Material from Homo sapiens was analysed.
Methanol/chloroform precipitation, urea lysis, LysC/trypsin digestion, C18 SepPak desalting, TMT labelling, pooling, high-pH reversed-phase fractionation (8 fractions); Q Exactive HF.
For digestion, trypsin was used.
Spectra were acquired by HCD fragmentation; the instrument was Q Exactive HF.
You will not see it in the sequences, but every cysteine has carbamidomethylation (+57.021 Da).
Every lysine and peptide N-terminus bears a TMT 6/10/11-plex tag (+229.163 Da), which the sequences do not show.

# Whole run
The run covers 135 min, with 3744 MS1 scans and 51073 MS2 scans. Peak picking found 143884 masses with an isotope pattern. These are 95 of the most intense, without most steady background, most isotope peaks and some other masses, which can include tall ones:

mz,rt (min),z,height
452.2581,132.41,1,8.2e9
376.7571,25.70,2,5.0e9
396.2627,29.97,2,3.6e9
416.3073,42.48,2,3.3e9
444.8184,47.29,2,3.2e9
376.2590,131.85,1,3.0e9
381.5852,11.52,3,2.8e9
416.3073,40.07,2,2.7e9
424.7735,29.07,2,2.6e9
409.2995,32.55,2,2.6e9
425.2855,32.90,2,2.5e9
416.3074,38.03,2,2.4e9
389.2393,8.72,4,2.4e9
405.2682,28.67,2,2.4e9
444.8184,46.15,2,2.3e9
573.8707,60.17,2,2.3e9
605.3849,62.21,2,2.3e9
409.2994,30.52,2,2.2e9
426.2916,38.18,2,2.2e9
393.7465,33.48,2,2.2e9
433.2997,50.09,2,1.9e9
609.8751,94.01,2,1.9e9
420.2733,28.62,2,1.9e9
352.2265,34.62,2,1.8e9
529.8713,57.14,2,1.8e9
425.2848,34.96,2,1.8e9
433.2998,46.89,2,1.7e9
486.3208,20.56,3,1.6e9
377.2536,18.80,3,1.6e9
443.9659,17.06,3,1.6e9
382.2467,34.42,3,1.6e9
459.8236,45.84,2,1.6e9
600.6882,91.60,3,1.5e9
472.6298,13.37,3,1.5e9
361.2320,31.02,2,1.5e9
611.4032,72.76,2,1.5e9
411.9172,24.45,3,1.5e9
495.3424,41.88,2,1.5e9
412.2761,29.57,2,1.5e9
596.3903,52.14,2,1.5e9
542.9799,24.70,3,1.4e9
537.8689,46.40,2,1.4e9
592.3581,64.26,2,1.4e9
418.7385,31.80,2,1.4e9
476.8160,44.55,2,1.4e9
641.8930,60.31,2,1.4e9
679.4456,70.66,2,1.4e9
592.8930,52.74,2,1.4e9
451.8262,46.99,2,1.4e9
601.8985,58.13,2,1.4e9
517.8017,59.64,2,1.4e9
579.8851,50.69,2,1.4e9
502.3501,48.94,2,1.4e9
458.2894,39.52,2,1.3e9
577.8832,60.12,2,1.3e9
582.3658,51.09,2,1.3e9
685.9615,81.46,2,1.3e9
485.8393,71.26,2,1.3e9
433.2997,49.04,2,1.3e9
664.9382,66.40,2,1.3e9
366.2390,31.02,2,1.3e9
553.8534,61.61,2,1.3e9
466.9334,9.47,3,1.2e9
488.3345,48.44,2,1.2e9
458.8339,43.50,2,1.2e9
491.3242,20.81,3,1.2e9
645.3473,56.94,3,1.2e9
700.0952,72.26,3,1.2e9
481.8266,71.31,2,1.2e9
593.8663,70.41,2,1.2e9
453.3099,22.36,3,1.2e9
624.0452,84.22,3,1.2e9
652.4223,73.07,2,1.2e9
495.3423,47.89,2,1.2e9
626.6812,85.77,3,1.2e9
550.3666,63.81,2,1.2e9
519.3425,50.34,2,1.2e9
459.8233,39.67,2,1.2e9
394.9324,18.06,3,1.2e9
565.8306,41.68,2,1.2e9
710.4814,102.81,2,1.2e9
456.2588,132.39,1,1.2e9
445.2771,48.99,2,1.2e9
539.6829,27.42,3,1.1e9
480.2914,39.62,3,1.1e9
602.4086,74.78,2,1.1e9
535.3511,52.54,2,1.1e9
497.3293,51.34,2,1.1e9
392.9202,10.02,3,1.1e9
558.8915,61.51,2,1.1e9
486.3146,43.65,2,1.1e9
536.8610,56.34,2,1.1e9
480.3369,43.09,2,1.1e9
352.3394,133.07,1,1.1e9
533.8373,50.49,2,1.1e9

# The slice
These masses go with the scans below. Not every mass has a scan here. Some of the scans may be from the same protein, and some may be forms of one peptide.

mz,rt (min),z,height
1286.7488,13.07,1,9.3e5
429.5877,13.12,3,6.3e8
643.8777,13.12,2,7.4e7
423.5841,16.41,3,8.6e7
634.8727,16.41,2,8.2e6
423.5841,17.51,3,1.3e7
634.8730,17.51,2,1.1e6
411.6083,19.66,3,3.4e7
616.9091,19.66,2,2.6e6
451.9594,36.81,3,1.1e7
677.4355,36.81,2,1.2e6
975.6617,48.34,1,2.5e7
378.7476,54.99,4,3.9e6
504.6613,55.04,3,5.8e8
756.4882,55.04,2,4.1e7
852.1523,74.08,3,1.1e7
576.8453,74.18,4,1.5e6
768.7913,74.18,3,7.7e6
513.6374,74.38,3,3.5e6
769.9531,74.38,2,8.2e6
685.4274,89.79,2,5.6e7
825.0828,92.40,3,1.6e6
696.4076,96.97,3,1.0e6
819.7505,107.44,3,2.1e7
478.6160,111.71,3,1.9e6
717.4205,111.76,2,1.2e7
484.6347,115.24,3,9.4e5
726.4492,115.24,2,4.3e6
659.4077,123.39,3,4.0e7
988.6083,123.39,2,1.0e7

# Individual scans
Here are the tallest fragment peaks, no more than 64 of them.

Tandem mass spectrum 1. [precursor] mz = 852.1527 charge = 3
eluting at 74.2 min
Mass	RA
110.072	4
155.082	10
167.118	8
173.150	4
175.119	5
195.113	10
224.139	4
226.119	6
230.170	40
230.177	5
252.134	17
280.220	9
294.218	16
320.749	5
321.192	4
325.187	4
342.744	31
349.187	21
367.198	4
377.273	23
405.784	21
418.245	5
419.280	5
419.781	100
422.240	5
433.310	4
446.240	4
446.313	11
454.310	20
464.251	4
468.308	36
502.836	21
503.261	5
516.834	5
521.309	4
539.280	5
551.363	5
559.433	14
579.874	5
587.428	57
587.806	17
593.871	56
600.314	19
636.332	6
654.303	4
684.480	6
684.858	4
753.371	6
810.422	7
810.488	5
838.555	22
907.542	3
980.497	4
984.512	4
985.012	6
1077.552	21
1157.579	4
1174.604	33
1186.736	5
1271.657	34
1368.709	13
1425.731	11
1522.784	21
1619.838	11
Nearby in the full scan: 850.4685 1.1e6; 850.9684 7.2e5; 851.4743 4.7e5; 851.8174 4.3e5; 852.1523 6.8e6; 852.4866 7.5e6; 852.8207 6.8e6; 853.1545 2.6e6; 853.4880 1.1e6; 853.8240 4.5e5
Proposed sequence: KPPGPPPGPPPPQVVQMYGR (99%)
From: WW domain-binding protein 11 (WBP11, Q9Y2W2)
Identified fragments: y1 175.119 | y5 654.303 | y6 753.371 | y8 980.497 | y9 1077.552 | y9^2 539.280 | y10 1174.604 | y10^2 587.806 | y11 1271.657 | y11^2 636.332 | y12 1368.709 | y12^2 684.858 | y13 1425.731 | y14 1522.784 | y15 1619.838 | y15^2 810.422 | y19^2 984.512 | b1 587.428 | b1^2 294.218 | b2 684.480 | b2^2 342.744 | b4 838.555 | b4^2 419.781 | b5^2 468.308 | b6^2 516.834 | b8 1186.736 | b8^2 593.871 | y10-17 1157.579 | a1 559.433 | int. PG 155.082 | int. PP-28 167.118 | int. PP 195.113 | int. PQ 226.119 | int. PPG 252.134 | int. PQV 325.187 | int. PPGP 349.187 | int. PPQV 422.240 | int. PPGPP 446.240 | int. PGPPPG 503.261 | int. PPQVV 521.309 | tag ion 230.170 | y19^2 M+1 985.012

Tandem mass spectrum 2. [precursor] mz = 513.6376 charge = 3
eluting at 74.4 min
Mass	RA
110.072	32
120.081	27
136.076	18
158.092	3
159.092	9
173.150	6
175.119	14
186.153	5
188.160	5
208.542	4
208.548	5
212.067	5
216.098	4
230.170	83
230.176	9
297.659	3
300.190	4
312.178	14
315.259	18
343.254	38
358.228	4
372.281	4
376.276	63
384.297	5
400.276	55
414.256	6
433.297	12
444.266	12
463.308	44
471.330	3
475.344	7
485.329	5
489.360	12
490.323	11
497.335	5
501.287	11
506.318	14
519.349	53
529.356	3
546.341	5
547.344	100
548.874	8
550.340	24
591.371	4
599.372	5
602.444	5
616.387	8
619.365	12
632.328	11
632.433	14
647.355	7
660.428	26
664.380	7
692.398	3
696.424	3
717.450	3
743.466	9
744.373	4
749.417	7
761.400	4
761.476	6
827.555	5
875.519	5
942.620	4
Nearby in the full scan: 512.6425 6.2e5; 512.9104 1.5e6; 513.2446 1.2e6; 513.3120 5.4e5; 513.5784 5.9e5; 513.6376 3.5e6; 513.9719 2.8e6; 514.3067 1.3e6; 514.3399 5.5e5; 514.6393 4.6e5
Proposed sequence: LGFITNNSSK (99%)
From: Glycerol-3-phosphate phosphatase (PGP, A6NDG6)
Identified fragments: y1 376.276 | y2 463.308 | y3 550.340 | y4 664.380 | b1 343.254 | b2 400.276 | b3 547.344 | b4 660.428 | b5 761.476 | b6 875.519 | y4-17 647.355 | y5-17 761.400 | b5-18 743.466 | a1 315.259 | a2 372.281 | a3 519.349 | a4 632.433 | int. TN 216.098 | F immonium 120.081 | tag ion 230.170

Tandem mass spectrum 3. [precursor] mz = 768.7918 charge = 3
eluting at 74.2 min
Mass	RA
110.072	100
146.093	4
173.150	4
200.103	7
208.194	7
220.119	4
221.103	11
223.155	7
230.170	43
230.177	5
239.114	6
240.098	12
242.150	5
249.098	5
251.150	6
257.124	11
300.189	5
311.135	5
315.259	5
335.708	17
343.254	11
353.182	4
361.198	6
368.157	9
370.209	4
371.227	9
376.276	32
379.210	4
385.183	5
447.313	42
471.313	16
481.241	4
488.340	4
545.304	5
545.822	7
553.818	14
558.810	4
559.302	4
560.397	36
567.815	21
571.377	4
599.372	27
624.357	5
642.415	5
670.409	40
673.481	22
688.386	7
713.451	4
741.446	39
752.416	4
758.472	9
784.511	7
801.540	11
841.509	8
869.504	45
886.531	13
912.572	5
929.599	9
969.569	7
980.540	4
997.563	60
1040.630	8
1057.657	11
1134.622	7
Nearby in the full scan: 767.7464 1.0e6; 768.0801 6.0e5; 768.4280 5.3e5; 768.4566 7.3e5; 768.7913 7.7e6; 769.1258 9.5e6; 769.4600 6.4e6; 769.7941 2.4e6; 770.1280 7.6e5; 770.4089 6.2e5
Proposed sequence: LQQAAQQHIQQQLLAK (99%)
From: G patch domain-containing protein 8 (GPATCH8, Q9UKJ3)
Identified fragments: y1 376.276 | y2 447.313 | y3 560.397 | y4 673.481 | y5 801.540 | y6 929.599 | y7 1057.657 | b1 343.254 | b2 471.313 | b3 599.372 | b4 670.409 | b5 741.446 | b6 869.504 | b7 997.563 | b8 1134.622 | b8^2 567.815 | b9^2 624.357 | b10^2 688.386 | b11^2 752.416 | y5-17 784.511 | y6-17 912.572 | y7-17 1040.630 | b7-17 980.540 | b8-18^2 558.810 | b8-17^2 559.302 | a1 315.259 | a3 571.377 | a4 642.415 | a5 713.451 | a6 841.509 | a7 969.569 | int. QA 200.103 | int. HI-28 223.155 | int. IQ 242.150 | int. HI 251.150 | int. QQ 257.124 | int. IQQ 370.209 | int. QHI 379.210 | int. QQQ 385.183 | H immonium 110.072 | tag ion 230.170

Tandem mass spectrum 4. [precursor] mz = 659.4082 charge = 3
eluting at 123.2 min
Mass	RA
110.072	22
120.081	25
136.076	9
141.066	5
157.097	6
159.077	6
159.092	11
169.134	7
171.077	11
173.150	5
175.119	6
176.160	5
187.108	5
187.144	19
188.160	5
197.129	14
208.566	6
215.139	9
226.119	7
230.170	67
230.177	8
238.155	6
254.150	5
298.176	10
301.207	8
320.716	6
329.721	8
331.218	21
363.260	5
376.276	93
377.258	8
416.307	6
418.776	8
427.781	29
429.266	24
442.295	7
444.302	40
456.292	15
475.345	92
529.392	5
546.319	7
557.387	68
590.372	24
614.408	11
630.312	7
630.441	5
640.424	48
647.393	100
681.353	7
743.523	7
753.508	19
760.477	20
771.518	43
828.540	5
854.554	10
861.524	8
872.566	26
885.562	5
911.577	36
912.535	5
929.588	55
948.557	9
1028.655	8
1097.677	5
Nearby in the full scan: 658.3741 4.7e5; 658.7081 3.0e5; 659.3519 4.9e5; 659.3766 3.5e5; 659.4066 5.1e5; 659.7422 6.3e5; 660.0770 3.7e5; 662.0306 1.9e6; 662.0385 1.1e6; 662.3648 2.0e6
Proposed sequence: TILTLTGVSTLGDVK (99%)
From: Glycerol-3-phosphate phosphatase (PGP, A6NDG6)
Identified fragments: y1 376.276 | y2 475.345 | y3 590.372 | y4 647.393 | y5 760.477 | y6 861.524 | y7 948.557 | b1 331.218 | b2 444.302 | b3 557.387 | b5 771.518 | b6 872.566 | b7 929.588 | b8 1028.655 | b4-18 640.424 | b5-18 753.508 | b6-18 854.554 | b7-18 911.577 | b9-18 1097.677 | a2 416.307 | a3 529.392 | a5 743.523 | int. TG-18 141.066 | int. GV 157.097 | int. TG 159.077 | int. VS 187.108 | int. LT-28 187.144 | int. LT-18 197.129 | int. LT 215.139 | tag ion 230.170

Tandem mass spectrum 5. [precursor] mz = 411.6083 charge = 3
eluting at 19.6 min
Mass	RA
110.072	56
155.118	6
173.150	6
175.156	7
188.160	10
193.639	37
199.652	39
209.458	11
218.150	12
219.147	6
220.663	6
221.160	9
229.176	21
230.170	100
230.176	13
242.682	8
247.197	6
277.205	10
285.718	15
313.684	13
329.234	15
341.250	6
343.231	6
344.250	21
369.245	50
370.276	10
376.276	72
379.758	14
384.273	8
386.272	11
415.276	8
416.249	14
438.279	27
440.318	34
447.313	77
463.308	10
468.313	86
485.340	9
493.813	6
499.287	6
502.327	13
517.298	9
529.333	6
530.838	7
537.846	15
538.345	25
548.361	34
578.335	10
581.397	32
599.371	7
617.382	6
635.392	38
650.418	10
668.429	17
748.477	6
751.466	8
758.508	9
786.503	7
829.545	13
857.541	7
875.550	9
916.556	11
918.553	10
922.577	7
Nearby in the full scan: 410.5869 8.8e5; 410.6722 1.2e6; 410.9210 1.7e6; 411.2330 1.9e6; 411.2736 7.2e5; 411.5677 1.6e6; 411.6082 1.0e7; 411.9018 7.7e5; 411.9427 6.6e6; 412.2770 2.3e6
Proposed sequence: RVISTAK (99%)
From: 2-iminobutanoate/2-iminopropanoate deaminase (RIDA, P52758)
Identified fragments: y1 376.276 | y2 447.313 | y3 548.361 | y4 635.392 | y5 748.477 | b1 386.272 | b1^2 193.639 | b2 485.340 | b4^2 343.231 | b5 786.503 | b6 857.541 | y4-18 617.382 | b2-17 468.313 | b3-17 581.397 | b4-17 668.429 | a5 758.508 | a6 829.545 | tag ion 230.170

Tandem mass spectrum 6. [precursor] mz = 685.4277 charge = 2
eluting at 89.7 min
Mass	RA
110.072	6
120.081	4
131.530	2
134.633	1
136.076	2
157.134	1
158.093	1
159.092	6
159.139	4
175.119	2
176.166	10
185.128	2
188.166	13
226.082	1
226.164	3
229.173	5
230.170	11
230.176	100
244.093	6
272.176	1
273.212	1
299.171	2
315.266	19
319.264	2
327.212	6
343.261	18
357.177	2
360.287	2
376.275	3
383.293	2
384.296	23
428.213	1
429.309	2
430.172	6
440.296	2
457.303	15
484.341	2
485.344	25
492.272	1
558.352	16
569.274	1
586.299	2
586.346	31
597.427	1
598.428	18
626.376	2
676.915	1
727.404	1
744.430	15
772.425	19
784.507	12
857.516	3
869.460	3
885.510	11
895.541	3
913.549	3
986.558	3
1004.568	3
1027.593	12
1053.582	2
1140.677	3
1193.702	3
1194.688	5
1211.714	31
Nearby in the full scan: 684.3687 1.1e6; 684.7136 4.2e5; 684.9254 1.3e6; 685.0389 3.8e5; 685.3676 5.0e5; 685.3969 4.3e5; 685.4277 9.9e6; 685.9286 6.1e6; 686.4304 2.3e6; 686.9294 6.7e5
Proposed sequence: no confident match

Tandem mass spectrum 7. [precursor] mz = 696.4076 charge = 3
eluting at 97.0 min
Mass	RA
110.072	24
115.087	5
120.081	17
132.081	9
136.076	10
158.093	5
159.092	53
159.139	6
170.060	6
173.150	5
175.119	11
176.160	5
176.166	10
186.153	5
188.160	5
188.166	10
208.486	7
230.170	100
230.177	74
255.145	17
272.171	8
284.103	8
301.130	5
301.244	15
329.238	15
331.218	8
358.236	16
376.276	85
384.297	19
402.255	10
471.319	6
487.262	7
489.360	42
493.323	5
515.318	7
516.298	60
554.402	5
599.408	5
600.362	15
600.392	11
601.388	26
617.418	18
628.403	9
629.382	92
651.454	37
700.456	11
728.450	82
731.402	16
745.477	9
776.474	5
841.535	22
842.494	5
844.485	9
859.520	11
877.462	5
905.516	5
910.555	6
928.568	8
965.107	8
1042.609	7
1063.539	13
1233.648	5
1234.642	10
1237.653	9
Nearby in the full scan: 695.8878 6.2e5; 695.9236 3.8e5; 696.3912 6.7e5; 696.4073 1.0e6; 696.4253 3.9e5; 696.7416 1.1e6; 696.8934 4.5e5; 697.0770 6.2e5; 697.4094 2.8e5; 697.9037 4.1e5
Proposed sequence: TANLVISNWNQQIK (99%)
From: Nostrin (NOSTRIN, Q8IVI9)
Identified fragments: y1 376.276 | y2 489.360 | y3 617.418 | y4 745.477 | y5 859.520 | b1 331.218 | b2 402.255 | b3 516.298 | b4 629.382 | b5 728.450 | b6 841.535 | b7 928.568 | b8 1042.609 | y3-18 599.408 | y3-17 600.392 | y5-17 842.494 | b7-18 910.555 | a4 601.388 | a5 700.456 | int. NW 301.130 | W immonium 159.092 | tag ion 230.170

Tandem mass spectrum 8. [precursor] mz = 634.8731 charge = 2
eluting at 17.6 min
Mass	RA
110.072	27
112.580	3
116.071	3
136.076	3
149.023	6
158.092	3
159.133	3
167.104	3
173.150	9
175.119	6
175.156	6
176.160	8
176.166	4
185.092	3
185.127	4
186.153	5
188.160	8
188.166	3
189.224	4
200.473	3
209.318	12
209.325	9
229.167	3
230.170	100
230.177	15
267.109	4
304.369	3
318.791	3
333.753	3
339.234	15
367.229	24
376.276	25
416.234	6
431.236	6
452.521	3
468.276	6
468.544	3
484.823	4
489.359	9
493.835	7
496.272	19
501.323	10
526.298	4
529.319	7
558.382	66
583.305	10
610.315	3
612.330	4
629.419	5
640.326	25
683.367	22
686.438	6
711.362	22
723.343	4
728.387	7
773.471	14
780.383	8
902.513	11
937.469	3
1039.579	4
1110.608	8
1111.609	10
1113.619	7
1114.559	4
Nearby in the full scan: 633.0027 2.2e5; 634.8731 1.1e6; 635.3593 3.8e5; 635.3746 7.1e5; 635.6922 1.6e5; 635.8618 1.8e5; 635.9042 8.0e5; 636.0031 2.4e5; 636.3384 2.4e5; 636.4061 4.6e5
Proposed sequence: HESGAS[Dehydrated]IK (90%)
From: Heterogeneous nuclear ribonucleoprotein K (HNRNPK, P61978)
Identified fragments: y1 376.276 | y2 489.359 | y3 558.382 | y4 629.419 | y5 686.438 | y6 773.471 | y7 902.513 | b1 367.229 | b2 496.272 | b3 583.305 | b4 640.326 | b5 711.362 | b6 780.383 | a1 339.234 | a2 468.276 | a4 612.330 | a5 683.367 | H immonium 110.072 | tag ion 230.170

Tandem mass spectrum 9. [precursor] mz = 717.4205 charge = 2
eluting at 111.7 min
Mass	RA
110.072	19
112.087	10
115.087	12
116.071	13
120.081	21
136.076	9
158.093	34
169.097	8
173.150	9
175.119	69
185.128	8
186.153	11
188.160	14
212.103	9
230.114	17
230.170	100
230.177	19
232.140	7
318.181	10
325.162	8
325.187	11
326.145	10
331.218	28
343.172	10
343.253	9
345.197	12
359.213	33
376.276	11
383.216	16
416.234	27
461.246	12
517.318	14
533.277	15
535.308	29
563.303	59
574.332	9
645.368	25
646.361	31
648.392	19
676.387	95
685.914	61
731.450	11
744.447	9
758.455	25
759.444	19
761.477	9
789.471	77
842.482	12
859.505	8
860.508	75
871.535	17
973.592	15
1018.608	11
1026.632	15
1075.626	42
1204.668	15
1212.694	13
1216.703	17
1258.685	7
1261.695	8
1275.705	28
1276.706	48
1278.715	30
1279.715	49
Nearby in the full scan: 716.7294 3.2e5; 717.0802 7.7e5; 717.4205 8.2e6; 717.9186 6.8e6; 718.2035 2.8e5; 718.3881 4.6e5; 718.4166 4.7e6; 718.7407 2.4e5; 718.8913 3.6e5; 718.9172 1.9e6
Proposed sequence: EGFLLALTQGR (99%)
From: N-acetyl-D-glucosamine kinase (NAGK, Q9UJ70)
Identified fragments: y1 175.119 | y2 232.140 | y4 461.246 | y5 574.332 | y6 645.368 | y7 758.455 | y8 871.535 | y9 1018.608 | y10 1075.626 | b1 359.213 | b2 416.234 | b3 563.303 | b4 676.387 | b5 789.471 | b6 860.508 | b7 973.592 | y1-17 158.093 | y3-17 343.172 | a1 331.218 | a3 535.308 | a4 648.392 | a5 761.477 | int. LA 185.128 | int. TQ-18 212.103 | int. TQ 230.114 | int. GFL 318.181 | R-17 immonium 112.087 | F immonium 120.081 | tag ion 230.170

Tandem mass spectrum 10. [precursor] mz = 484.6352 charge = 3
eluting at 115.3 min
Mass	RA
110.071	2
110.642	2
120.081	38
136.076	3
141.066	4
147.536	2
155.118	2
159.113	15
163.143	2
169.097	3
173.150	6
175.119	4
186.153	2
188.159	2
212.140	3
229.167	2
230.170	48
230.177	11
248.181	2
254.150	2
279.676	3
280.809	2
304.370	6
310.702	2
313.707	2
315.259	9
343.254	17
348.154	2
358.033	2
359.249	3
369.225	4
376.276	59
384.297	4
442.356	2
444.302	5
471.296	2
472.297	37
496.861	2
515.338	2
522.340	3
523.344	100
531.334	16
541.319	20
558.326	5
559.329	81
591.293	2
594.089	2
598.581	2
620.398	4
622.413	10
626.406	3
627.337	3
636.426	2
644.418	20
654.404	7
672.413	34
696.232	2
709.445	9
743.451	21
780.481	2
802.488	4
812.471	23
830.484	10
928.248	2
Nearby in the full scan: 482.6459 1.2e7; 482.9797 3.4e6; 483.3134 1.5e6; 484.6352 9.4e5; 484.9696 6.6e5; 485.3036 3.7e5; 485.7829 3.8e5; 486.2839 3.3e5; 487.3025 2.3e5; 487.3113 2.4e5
Proposed sequence: LESIASVFK (99%)
From: G patch domain-containing protein 8 (GPATCH8, Q9UKJ3)
Identified fragments: y1 376.276 | y2 523.344 | y3 622.413 | y4 709.445 | y5 780.481 | b1 343.254 | b2 472.297 | b3 559.329 | b4 672.413 | b5 743.451 | b6 830.484 | y1-17 359.249 | b3-18 541.319 | b4-18 654.404 | b6-18 812.471 | a1 315.259 | a2 444.302 | a3 531.334 | a4 644.418 | a6 802.488 | F immonium 120.081 | tag ion 230.170

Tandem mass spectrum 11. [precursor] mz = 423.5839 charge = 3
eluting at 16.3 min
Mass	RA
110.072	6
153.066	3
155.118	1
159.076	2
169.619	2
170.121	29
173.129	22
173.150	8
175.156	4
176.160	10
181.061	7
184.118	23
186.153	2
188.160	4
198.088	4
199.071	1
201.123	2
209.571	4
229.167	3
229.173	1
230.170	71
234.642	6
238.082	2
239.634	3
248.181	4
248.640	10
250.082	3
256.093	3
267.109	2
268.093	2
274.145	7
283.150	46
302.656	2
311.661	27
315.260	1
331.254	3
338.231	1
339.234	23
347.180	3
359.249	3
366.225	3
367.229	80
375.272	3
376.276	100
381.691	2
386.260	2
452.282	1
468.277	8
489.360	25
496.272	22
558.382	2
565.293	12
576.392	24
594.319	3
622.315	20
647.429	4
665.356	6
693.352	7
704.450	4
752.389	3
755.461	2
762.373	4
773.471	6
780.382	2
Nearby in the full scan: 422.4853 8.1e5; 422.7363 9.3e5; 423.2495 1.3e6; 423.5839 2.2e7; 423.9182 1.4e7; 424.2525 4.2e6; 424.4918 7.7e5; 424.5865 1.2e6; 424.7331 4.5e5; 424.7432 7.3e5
Same neutral mass as scan 8, in a different charge state. A modification may sit on another residue here, which would move the fragments between the two sites. Recurring here: that scan's b1, b2, b6, y1, y2 and y6.
Proposed sequence: HES[Dehydrated]GASIK (90%)
From: Heterogeneous nuclear ribonucleoprotein K (HNRNPK, P61978)
Identified fragments: y1 376.276 | y2 489.360 | y3 576.392 | y4 647.429 | y5 704.450 | y6 773.471 | b1 367.229 | b1^2 184.118 | b2 496.272 | b2^2 248.640 | b3 565.293 | b3^2 283.150 | b4 622.315 | b4^2 311.661 | b5 693.352 | b5^2 347.180 | b6 780.382 | y1-17 359.249 | y3-18 558.382 | y6-18 755.461 | b2-18^2 239.634 | b3-18^2 274.145 | b4-18^2 302.656 | b6-18 762.373 | b6-18^2 381.691 | a1 339.234 | a2 468.277 | a4 594.319 | a5 665.356 | a6 752.389 | int. AS 159.076 | int. SI-28 173.129 | int. ES[Dehydrated]-18 181.061 | int. S[Dehydrated]GA 198.088 | int. ES[Dehydrated] 199.071 | int. SI 201.123 | int. ES[Dehydrated]G-18 238.082 | int. ES[Dehydrated]G 256.093 | H immonium 110.072 | tag ion 230.170

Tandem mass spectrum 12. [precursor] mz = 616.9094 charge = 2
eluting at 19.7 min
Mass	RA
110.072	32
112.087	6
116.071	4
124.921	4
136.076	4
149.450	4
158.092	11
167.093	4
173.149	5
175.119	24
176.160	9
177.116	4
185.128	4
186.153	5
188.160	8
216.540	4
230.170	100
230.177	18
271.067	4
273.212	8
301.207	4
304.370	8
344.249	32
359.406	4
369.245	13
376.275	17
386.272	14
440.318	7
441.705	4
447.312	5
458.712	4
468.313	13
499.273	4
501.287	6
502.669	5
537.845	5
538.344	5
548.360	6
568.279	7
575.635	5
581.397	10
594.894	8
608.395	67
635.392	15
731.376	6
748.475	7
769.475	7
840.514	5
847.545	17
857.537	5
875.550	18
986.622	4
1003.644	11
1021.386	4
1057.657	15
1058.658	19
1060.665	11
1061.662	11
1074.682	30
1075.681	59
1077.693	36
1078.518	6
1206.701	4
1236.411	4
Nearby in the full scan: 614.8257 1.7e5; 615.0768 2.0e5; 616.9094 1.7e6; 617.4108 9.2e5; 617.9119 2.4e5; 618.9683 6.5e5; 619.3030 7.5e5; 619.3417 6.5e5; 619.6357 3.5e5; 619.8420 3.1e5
Same neutral mass as scan 5, at another charge and at about the same time. The peaks in common include scan 5's b1, b6, y1, y2, y3, y4 and y5.
Proposed sequence: RVISTAK (99%)
From: 2-iminobutanoate/2-iminopropanoate deaminase (RIDA, P52758)
Identified fragments: y1 376.275 | y2 447.312 | y3 548.360 | y4 635.392 | y5 748.475 | y6 847.545 | b1 386.272 | b6 857.537 | b2-17 468.313 | b3-17 581.397 | b5-17 769.475 | b6-17 840.514 | prec-17^2 608.395 | R-17 immonium 112.087 | tag ion 230.170

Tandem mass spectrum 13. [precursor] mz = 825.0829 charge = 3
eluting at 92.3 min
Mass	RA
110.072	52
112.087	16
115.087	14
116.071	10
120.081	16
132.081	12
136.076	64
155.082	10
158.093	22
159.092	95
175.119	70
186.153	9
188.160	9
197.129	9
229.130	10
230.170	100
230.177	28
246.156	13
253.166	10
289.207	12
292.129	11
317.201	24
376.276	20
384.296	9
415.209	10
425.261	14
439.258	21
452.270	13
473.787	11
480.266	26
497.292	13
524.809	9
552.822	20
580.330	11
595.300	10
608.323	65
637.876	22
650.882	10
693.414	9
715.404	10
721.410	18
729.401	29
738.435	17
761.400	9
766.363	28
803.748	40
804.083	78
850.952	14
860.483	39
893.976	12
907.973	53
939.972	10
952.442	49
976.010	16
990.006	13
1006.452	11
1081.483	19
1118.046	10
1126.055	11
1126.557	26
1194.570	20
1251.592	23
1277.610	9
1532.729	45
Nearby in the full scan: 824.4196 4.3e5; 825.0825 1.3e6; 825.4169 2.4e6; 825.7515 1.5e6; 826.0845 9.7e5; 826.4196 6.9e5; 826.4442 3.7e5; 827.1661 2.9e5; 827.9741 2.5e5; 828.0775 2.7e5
Proposed sequence: SYQLRPGTM[Oxidation]IEWGNYWAR (99%)
From: Protein NipSnap homolog 2 (NIPSNAP2, O75323)
Identified fragments: y1 175.119 | y2 246.156 | y4 595.300 | y6 766.363 | y7 952.442 | y8 1081.483 | y9 1194.570 | b1 317.201 | b2 480.266 | b3 608.323 | b4 721.410 | b5^2 439.258 | b11^2 761.400 | b14^2 939.972 | y1-17 158.093 | y2-17 229.130 | y3-17 415.209 | y10-64 1277.610 | y13-64 1532.729 | b5-17 860.483 | a1 289.207 | a2 452.270 | a3 580.330 | a4 693.414 | prec-64^3 803.748 | int. PG 155.082 | int. YQ 292.129 | R-17 immonium 112.087 | Y immonium 136.076 | W immonium 159.092 | tag ion 230.170 | prec-64^3 M+1 804.083

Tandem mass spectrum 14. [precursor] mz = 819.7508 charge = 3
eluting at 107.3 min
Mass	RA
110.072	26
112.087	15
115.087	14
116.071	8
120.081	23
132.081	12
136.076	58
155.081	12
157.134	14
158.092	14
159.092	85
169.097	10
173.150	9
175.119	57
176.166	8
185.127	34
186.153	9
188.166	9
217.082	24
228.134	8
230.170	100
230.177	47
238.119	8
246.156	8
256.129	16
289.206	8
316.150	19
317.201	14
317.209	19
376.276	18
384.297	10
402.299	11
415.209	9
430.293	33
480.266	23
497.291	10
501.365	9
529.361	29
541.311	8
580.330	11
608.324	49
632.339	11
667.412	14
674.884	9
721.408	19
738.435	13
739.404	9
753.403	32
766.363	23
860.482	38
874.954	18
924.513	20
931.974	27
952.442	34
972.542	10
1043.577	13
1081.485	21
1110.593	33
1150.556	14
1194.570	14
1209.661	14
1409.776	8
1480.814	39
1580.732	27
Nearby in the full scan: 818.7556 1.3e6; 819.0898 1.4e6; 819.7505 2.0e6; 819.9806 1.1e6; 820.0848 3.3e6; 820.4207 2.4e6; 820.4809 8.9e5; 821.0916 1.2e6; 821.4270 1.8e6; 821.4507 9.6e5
Against scan 13, the neutral mass is about 16.00 Da lighter. Recurring here: scan 13's b3, b4, y1, y2, y6, y7, y8 and y9. Shifted by that mass, divided by the ion's charge: scan 13's b11^2 to 753.403, b14^2 to 931.974.
Proposed sequence: SYQLRPGTMIEWGNYWAR (99%)
From: Protein NipSnap homolog 2 (NIPSNAP2, O75323)
Identified fragments: y1 175.119 | y2 246.156 | y6 766.363 | y7 952.442 | y8 1081.485 | y9 1194.570 | y13 1580.732 | b1 317.201 | b2 480.266 | b3 608.324 | b4 721.408 | b9^2 632.339 | b11^2 753.403 | b13^2 874.954 | b14^2 931.974 | y1-17 158.092 | y3-17 415.209 | b5-17 860.482 | a1 289.206 | a3 580.330 | int. PG 155.081 | int. PGT-18 238.119 | int. PGT 256.129 | R-17 immonium 112.087 | Y immonium 136.076 | W immonium 159.092 | tag ion 230.170

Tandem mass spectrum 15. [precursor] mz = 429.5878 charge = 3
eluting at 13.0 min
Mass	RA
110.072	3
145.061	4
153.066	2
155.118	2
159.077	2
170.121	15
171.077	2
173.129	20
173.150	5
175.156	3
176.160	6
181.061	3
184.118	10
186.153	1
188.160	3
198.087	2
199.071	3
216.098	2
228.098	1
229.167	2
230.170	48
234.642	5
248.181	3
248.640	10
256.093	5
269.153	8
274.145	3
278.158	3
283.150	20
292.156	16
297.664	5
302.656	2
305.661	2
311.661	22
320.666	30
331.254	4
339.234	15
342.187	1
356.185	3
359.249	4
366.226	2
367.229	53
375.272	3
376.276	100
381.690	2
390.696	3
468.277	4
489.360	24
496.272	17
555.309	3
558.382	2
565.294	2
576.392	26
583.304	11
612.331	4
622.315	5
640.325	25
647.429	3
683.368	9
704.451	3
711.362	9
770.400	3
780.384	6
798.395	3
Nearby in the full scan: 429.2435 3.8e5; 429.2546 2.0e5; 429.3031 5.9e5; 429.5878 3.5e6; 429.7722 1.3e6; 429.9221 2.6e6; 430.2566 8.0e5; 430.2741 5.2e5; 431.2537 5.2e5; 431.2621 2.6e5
Relative to scan 8, this peptide measures about 18.01 Da heavier. Recurring here: scan 8's b1, b2, b3, b4, b5, y1 and y2. Shifted by that mass: that scan's b6 to 798.395, y3 to 576.392, y4 to 647.429, y5 to 704.451.
Proposed sequence: HESGASIK (99%)
From: Heterogeneous nuclear ribonucleoprotein K (HNRNPK, P61978)
Identified fragments: y1 376.276 | y2 489.360 | y3 576.392 | y4 647.429 | y5 704.451 | b1 367.229 | b1^2 184.118 | b2 496.272 | b2^2 248.640 | b3 583.304 | b3^2 292.156 | b4 640.325 | b4^2 320.666 | b5 711.362 | b5^2 356.185 | b6 798.395 | y1-17 359.249 | y3-18 558.382 | b3-18 565.294 | b3-18^2 283.150 | b4-18 622.315 | b4-18^2 311.661 | b6-18 780.384 | b6-18^2 390.696 | a1 339.234 | a2 468.277 | a3 555.309 | a4 612.331 | a5 683.368 | a6 770.400 | int. SG 145.061 | int. AS 159.077 | int. SGA-18 198.087 | int. SGA 216.098 | H immonium 110.072 | tag ion 230.170

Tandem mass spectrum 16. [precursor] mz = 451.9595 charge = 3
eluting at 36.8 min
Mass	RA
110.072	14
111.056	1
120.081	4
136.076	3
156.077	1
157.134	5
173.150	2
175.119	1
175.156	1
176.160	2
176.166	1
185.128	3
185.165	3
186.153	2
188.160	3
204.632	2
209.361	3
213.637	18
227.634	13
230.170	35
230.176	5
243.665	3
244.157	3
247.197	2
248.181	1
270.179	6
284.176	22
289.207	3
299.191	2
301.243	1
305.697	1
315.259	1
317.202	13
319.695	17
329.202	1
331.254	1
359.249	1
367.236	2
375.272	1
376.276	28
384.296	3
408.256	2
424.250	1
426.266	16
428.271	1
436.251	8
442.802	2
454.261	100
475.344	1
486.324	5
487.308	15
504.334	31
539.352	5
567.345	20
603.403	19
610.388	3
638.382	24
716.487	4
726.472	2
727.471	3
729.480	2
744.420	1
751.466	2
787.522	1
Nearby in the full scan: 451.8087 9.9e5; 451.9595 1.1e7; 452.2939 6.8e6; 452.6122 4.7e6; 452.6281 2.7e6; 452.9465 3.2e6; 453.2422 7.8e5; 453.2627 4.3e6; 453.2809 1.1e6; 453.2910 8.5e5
Proposed sequence: SHLAIVQK (99%)
From: Metal transporter CNNM3 (CNNM3, Q8NE01) (or a close relative)
Identified fragments: y1 376.276 | y2 504.334 | y3 603.403 | y4 716.487 | y5 787.522 | b1 317.202 | b2 454.261 | b2^2 227.634 | b3 567.345 | b3^2 284.176 | b4 638.382 | b4^2 319.695 | b5 751.466 | y1-17 359.249 | y2-18 486.324 | y2-17 487.308 | y2-17^2 244.157 | b2-18 436.251 | a1 289.207 | a2 426.266 | a3 539.352 | a4 610.388 | int. LA-28 157.134 | int. LA 185.128 | H immonium 110.072 | tag ion 230.170

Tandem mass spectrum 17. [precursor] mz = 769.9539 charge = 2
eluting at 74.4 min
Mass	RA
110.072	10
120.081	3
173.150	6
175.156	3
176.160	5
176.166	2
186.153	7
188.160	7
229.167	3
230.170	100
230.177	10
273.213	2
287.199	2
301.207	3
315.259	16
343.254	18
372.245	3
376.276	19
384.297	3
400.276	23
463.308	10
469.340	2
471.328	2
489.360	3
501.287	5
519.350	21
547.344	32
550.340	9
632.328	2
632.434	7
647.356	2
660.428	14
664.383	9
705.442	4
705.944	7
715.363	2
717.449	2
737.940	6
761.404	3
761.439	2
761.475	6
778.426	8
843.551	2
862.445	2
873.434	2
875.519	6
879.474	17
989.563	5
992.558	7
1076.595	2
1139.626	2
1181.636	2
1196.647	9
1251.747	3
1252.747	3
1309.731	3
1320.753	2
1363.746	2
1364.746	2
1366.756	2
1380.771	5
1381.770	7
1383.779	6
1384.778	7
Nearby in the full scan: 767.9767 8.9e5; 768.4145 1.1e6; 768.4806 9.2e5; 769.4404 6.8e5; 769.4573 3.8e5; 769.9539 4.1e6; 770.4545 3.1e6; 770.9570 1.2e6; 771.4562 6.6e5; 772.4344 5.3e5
The same neutral mass as scan 2, in a different charge state and at about the same time. The peaks in common include scan 2's b3, b4, b5, b6, y1, y2, y3 and y4.
Proposed sequence: LGFITNNSSK (99%)
From: Glycerol-3-phosphate phosphatase (PGP, A6NDG6)
Identified fragments: y1 376.276 | y2 463.308 | y3 550.340 | y4 664.383 | y5 778.426 | y6 879.474 | y7 992.558 | y8 1139.626 | y9 1196.647 | b1 343.254 | b2 400.276 | b3 547.344 | b4 660.428 | b5 761.475 | b6 875.519 | b7 989.563 | b8 1076.595 | y4-17 647.356 | y5-17 761.404 | y6-17 862.445 | a1 315.259 | a3 519.350 | a4 632.434 | prec-17^2 761.439 | F immonium 120.081 | tag ion 230.170

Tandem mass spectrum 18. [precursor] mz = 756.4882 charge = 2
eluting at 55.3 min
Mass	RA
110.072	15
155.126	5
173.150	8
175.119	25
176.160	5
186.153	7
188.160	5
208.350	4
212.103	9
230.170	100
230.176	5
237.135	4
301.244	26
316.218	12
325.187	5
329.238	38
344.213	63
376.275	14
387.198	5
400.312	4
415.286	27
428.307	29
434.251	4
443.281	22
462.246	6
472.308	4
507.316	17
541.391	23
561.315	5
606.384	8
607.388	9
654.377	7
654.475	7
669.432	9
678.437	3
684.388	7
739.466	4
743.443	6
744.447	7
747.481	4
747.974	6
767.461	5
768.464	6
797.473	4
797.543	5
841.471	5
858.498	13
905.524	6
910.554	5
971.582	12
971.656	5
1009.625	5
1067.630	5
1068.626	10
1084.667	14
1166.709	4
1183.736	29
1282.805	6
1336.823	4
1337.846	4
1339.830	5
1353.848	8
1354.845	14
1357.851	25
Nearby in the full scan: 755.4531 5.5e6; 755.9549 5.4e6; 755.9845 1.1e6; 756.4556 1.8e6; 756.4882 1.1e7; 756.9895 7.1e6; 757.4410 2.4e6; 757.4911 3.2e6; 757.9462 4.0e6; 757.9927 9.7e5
Proposed sequence: VVLIGGKPDR (99%)
From: Heterogeneous nuclear ribonucleoprotein K (HNRNPK, P61978)
Identified fragments: y1 175.119 | y3 387.198 | y6 858.498 | y7 971.582 | y8 1084.667 | y9 1183.736 | b1 329.238 | b2 428.307 | b3 541.391 | b4 654.475 | b9 1337.846 | b9^2 669.432 | y6-17 841.471 | y9-17 1166.709 | a1 301.244 | a2 400.312 | prec-18^2 747.481 | prec-17^2 747.974 | int. GGK 472.308 | tag ion 230.170
Likely also present: NVPNLHVMK [z=2] - y1 376.275 | b2 443.281 | y2 507.316 | y3 606.384 | b4 654.377 | y4 743.443 | b5 767.461

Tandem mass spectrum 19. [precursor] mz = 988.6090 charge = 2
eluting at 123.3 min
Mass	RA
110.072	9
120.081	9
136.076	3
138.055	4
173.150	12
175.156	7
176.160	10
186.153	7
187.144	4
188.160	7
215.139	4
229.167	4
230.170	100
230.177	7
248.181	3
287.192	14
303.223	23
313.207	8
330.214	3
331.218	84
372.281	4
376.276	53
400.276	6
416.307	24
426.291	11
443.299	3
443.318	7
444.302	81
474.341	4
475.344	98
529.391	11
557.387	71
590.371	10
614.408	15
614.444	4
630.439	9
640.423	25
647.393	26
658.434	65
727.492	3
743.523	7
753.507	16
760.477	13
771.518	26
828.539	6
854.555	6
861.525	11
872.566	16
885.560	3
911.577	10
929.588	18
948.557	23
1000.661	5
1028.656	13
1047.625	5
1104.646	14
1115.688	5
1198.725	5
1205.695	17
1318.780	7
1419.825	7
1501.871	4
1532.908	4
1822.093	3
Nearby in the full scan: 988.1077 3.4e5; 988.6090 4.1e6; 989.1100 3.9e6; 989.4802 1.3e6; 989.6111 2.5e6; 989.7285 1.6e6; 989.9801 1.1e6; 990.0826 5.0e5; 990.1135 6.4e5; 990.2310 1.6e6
Same neutral mass as scan 4, at another charge and at about the same time. Shared peaks include scan 4's b8, y1, y2, y3, y4, y5, y6 and y7.
Proposed sequence: TILTLTGVSTLGDVK (99%)
From: Glycerol-3-phosphate phosphatase (PGP, A6NDG6)
Identified fragments: y1 376.276 | y2 475.344 | y3 590.371 | y4 647.393 | y5 760.477 | y6 861.525 | y7 948.557 | y8 1047.625 | y9 1104.646 | y10 1205.695 | y11 1318.780 | y12 1419.825 | y13 1532.908 | b1 331.218 | b2 444.302 | b3 557.387 | b4 658.434 | b5 771.518 | b6 872.566 | b7 929.588 | b8 1028.656 | b9 1115.688 | b13 1501.871 | b2-18 426.291 | b4-18 640.423 | b5-18 753.507 | b6-18 854.555 | b7-18 911.577 | b10-18 1198.725 | a1 303.223 | a2 416.307 | a3 529.391 | a4 630.439 | a5 743.523 | a8 1000.661 | int. LT-28 187.144 | int. LT 215.139 | tag ion 230.170

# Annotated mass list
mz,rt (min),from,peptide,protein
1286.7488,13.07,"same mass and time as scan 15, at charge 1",HESGASIK,HNRNPK
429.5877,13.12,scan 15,HESGASIK,HNRNPK
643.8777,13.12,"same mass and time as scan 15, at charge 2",HESGASIK,HNRNPK
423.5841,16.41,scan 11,HES[Dehydrated]GASIK,HNRNPK
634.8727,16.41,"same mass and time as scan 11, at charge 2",HES[Dehydrated]GASIK,HNRNPK
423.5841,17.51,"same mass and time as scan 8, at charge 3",HESGAS[Dehydrated]IK,HNRNPK
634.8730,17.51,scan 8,HESGAS[Dehydrated]IK,HNRNPK
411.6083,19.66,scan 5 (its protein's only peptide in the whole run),RVISTAK,RIDA (rests on one peptide)
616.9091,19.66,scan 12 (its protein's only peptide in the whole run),RVISTAK,RIDA (rests on one peptide)
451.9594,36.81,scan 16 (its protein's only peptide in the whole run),SHLAIVQK,CNNM3 (or a close relative) (rests on one peptide)
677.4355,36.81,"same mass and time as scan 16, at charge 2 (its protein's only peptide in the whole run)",SHLAIVQK,CNNM3 (or a close relative) (rests on one peptide)
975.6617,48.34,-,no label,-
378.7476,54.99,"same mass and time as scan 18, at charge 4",VVLIGGKPDR,HNRNPK
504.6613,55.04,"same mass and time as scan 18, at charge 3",VVLIGGKPDR,HNRNPK
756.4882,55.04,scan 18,VVLIGGKPDR,HNRNPK
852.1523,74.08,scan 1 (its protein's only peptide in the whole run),KPPGPPPGPPPPQVVQMYGR,WBP11 (rests on one peptide)
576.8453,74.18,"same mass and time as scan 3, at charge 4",LQQAAQQHIQQQLLAK,GPATCH8
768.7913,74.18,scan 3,LQQAAQQHIQQQLLAK,GPATCH8
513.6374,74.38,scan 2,LGFITNNSSK,PGP
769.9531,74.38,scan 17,LGFITNNSSK,PGP
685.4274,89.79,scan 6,no label,-
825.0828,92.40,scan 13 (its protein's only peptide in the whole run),SYQLRPGTM[Oxidation]IEWGNYWAR,NIPSNAP2 (rests on one peptide)
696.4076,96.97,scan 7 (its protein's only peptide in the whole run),TANLVISNWNQQIK,NOSTRIN (rests on one peptide)
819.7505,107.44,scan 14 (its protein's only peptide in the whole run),SYQLRPGTMIEWGNYWAR,NIPSNAP2 (rests on one peptide)
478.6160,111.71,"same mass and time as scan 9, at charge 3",EGFLLALTQGR,NAGK
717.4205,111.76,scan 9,EGFLLALTQGR,NAGK
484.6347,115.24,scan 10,LESIASVFK,GPATCH8
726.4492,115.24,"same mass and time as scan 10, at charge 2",LESIASVFK,GPATCH8
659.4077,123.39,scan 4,TILTLTGVSTLGDVK,PGP
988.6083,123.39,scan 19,TILTLTGVSTLGDVK,PGP

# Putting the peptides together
- Scans 2, 4, 17 and 19: 2 peptides of Glycerol-3-phosphate phosphatase (PGP, A6NDG6). These scans cover residues 63-72 and 276-290 of its 321 residues.
- Scans 3 and 10: 2 peptides of G patch domain-containing protein 8 (GPATCH8, Q9UKJ3). These scans cover residues 312-320 and 1323-1338 of its 1502 residues.
- Scans 8, 11, 15 and 18: 2 peptides of Heterogeneous nuclear ribonucleoprotein K (HNRNPK, P61978). These scans cover residues 192-201 and 415-422 of its 463 residues.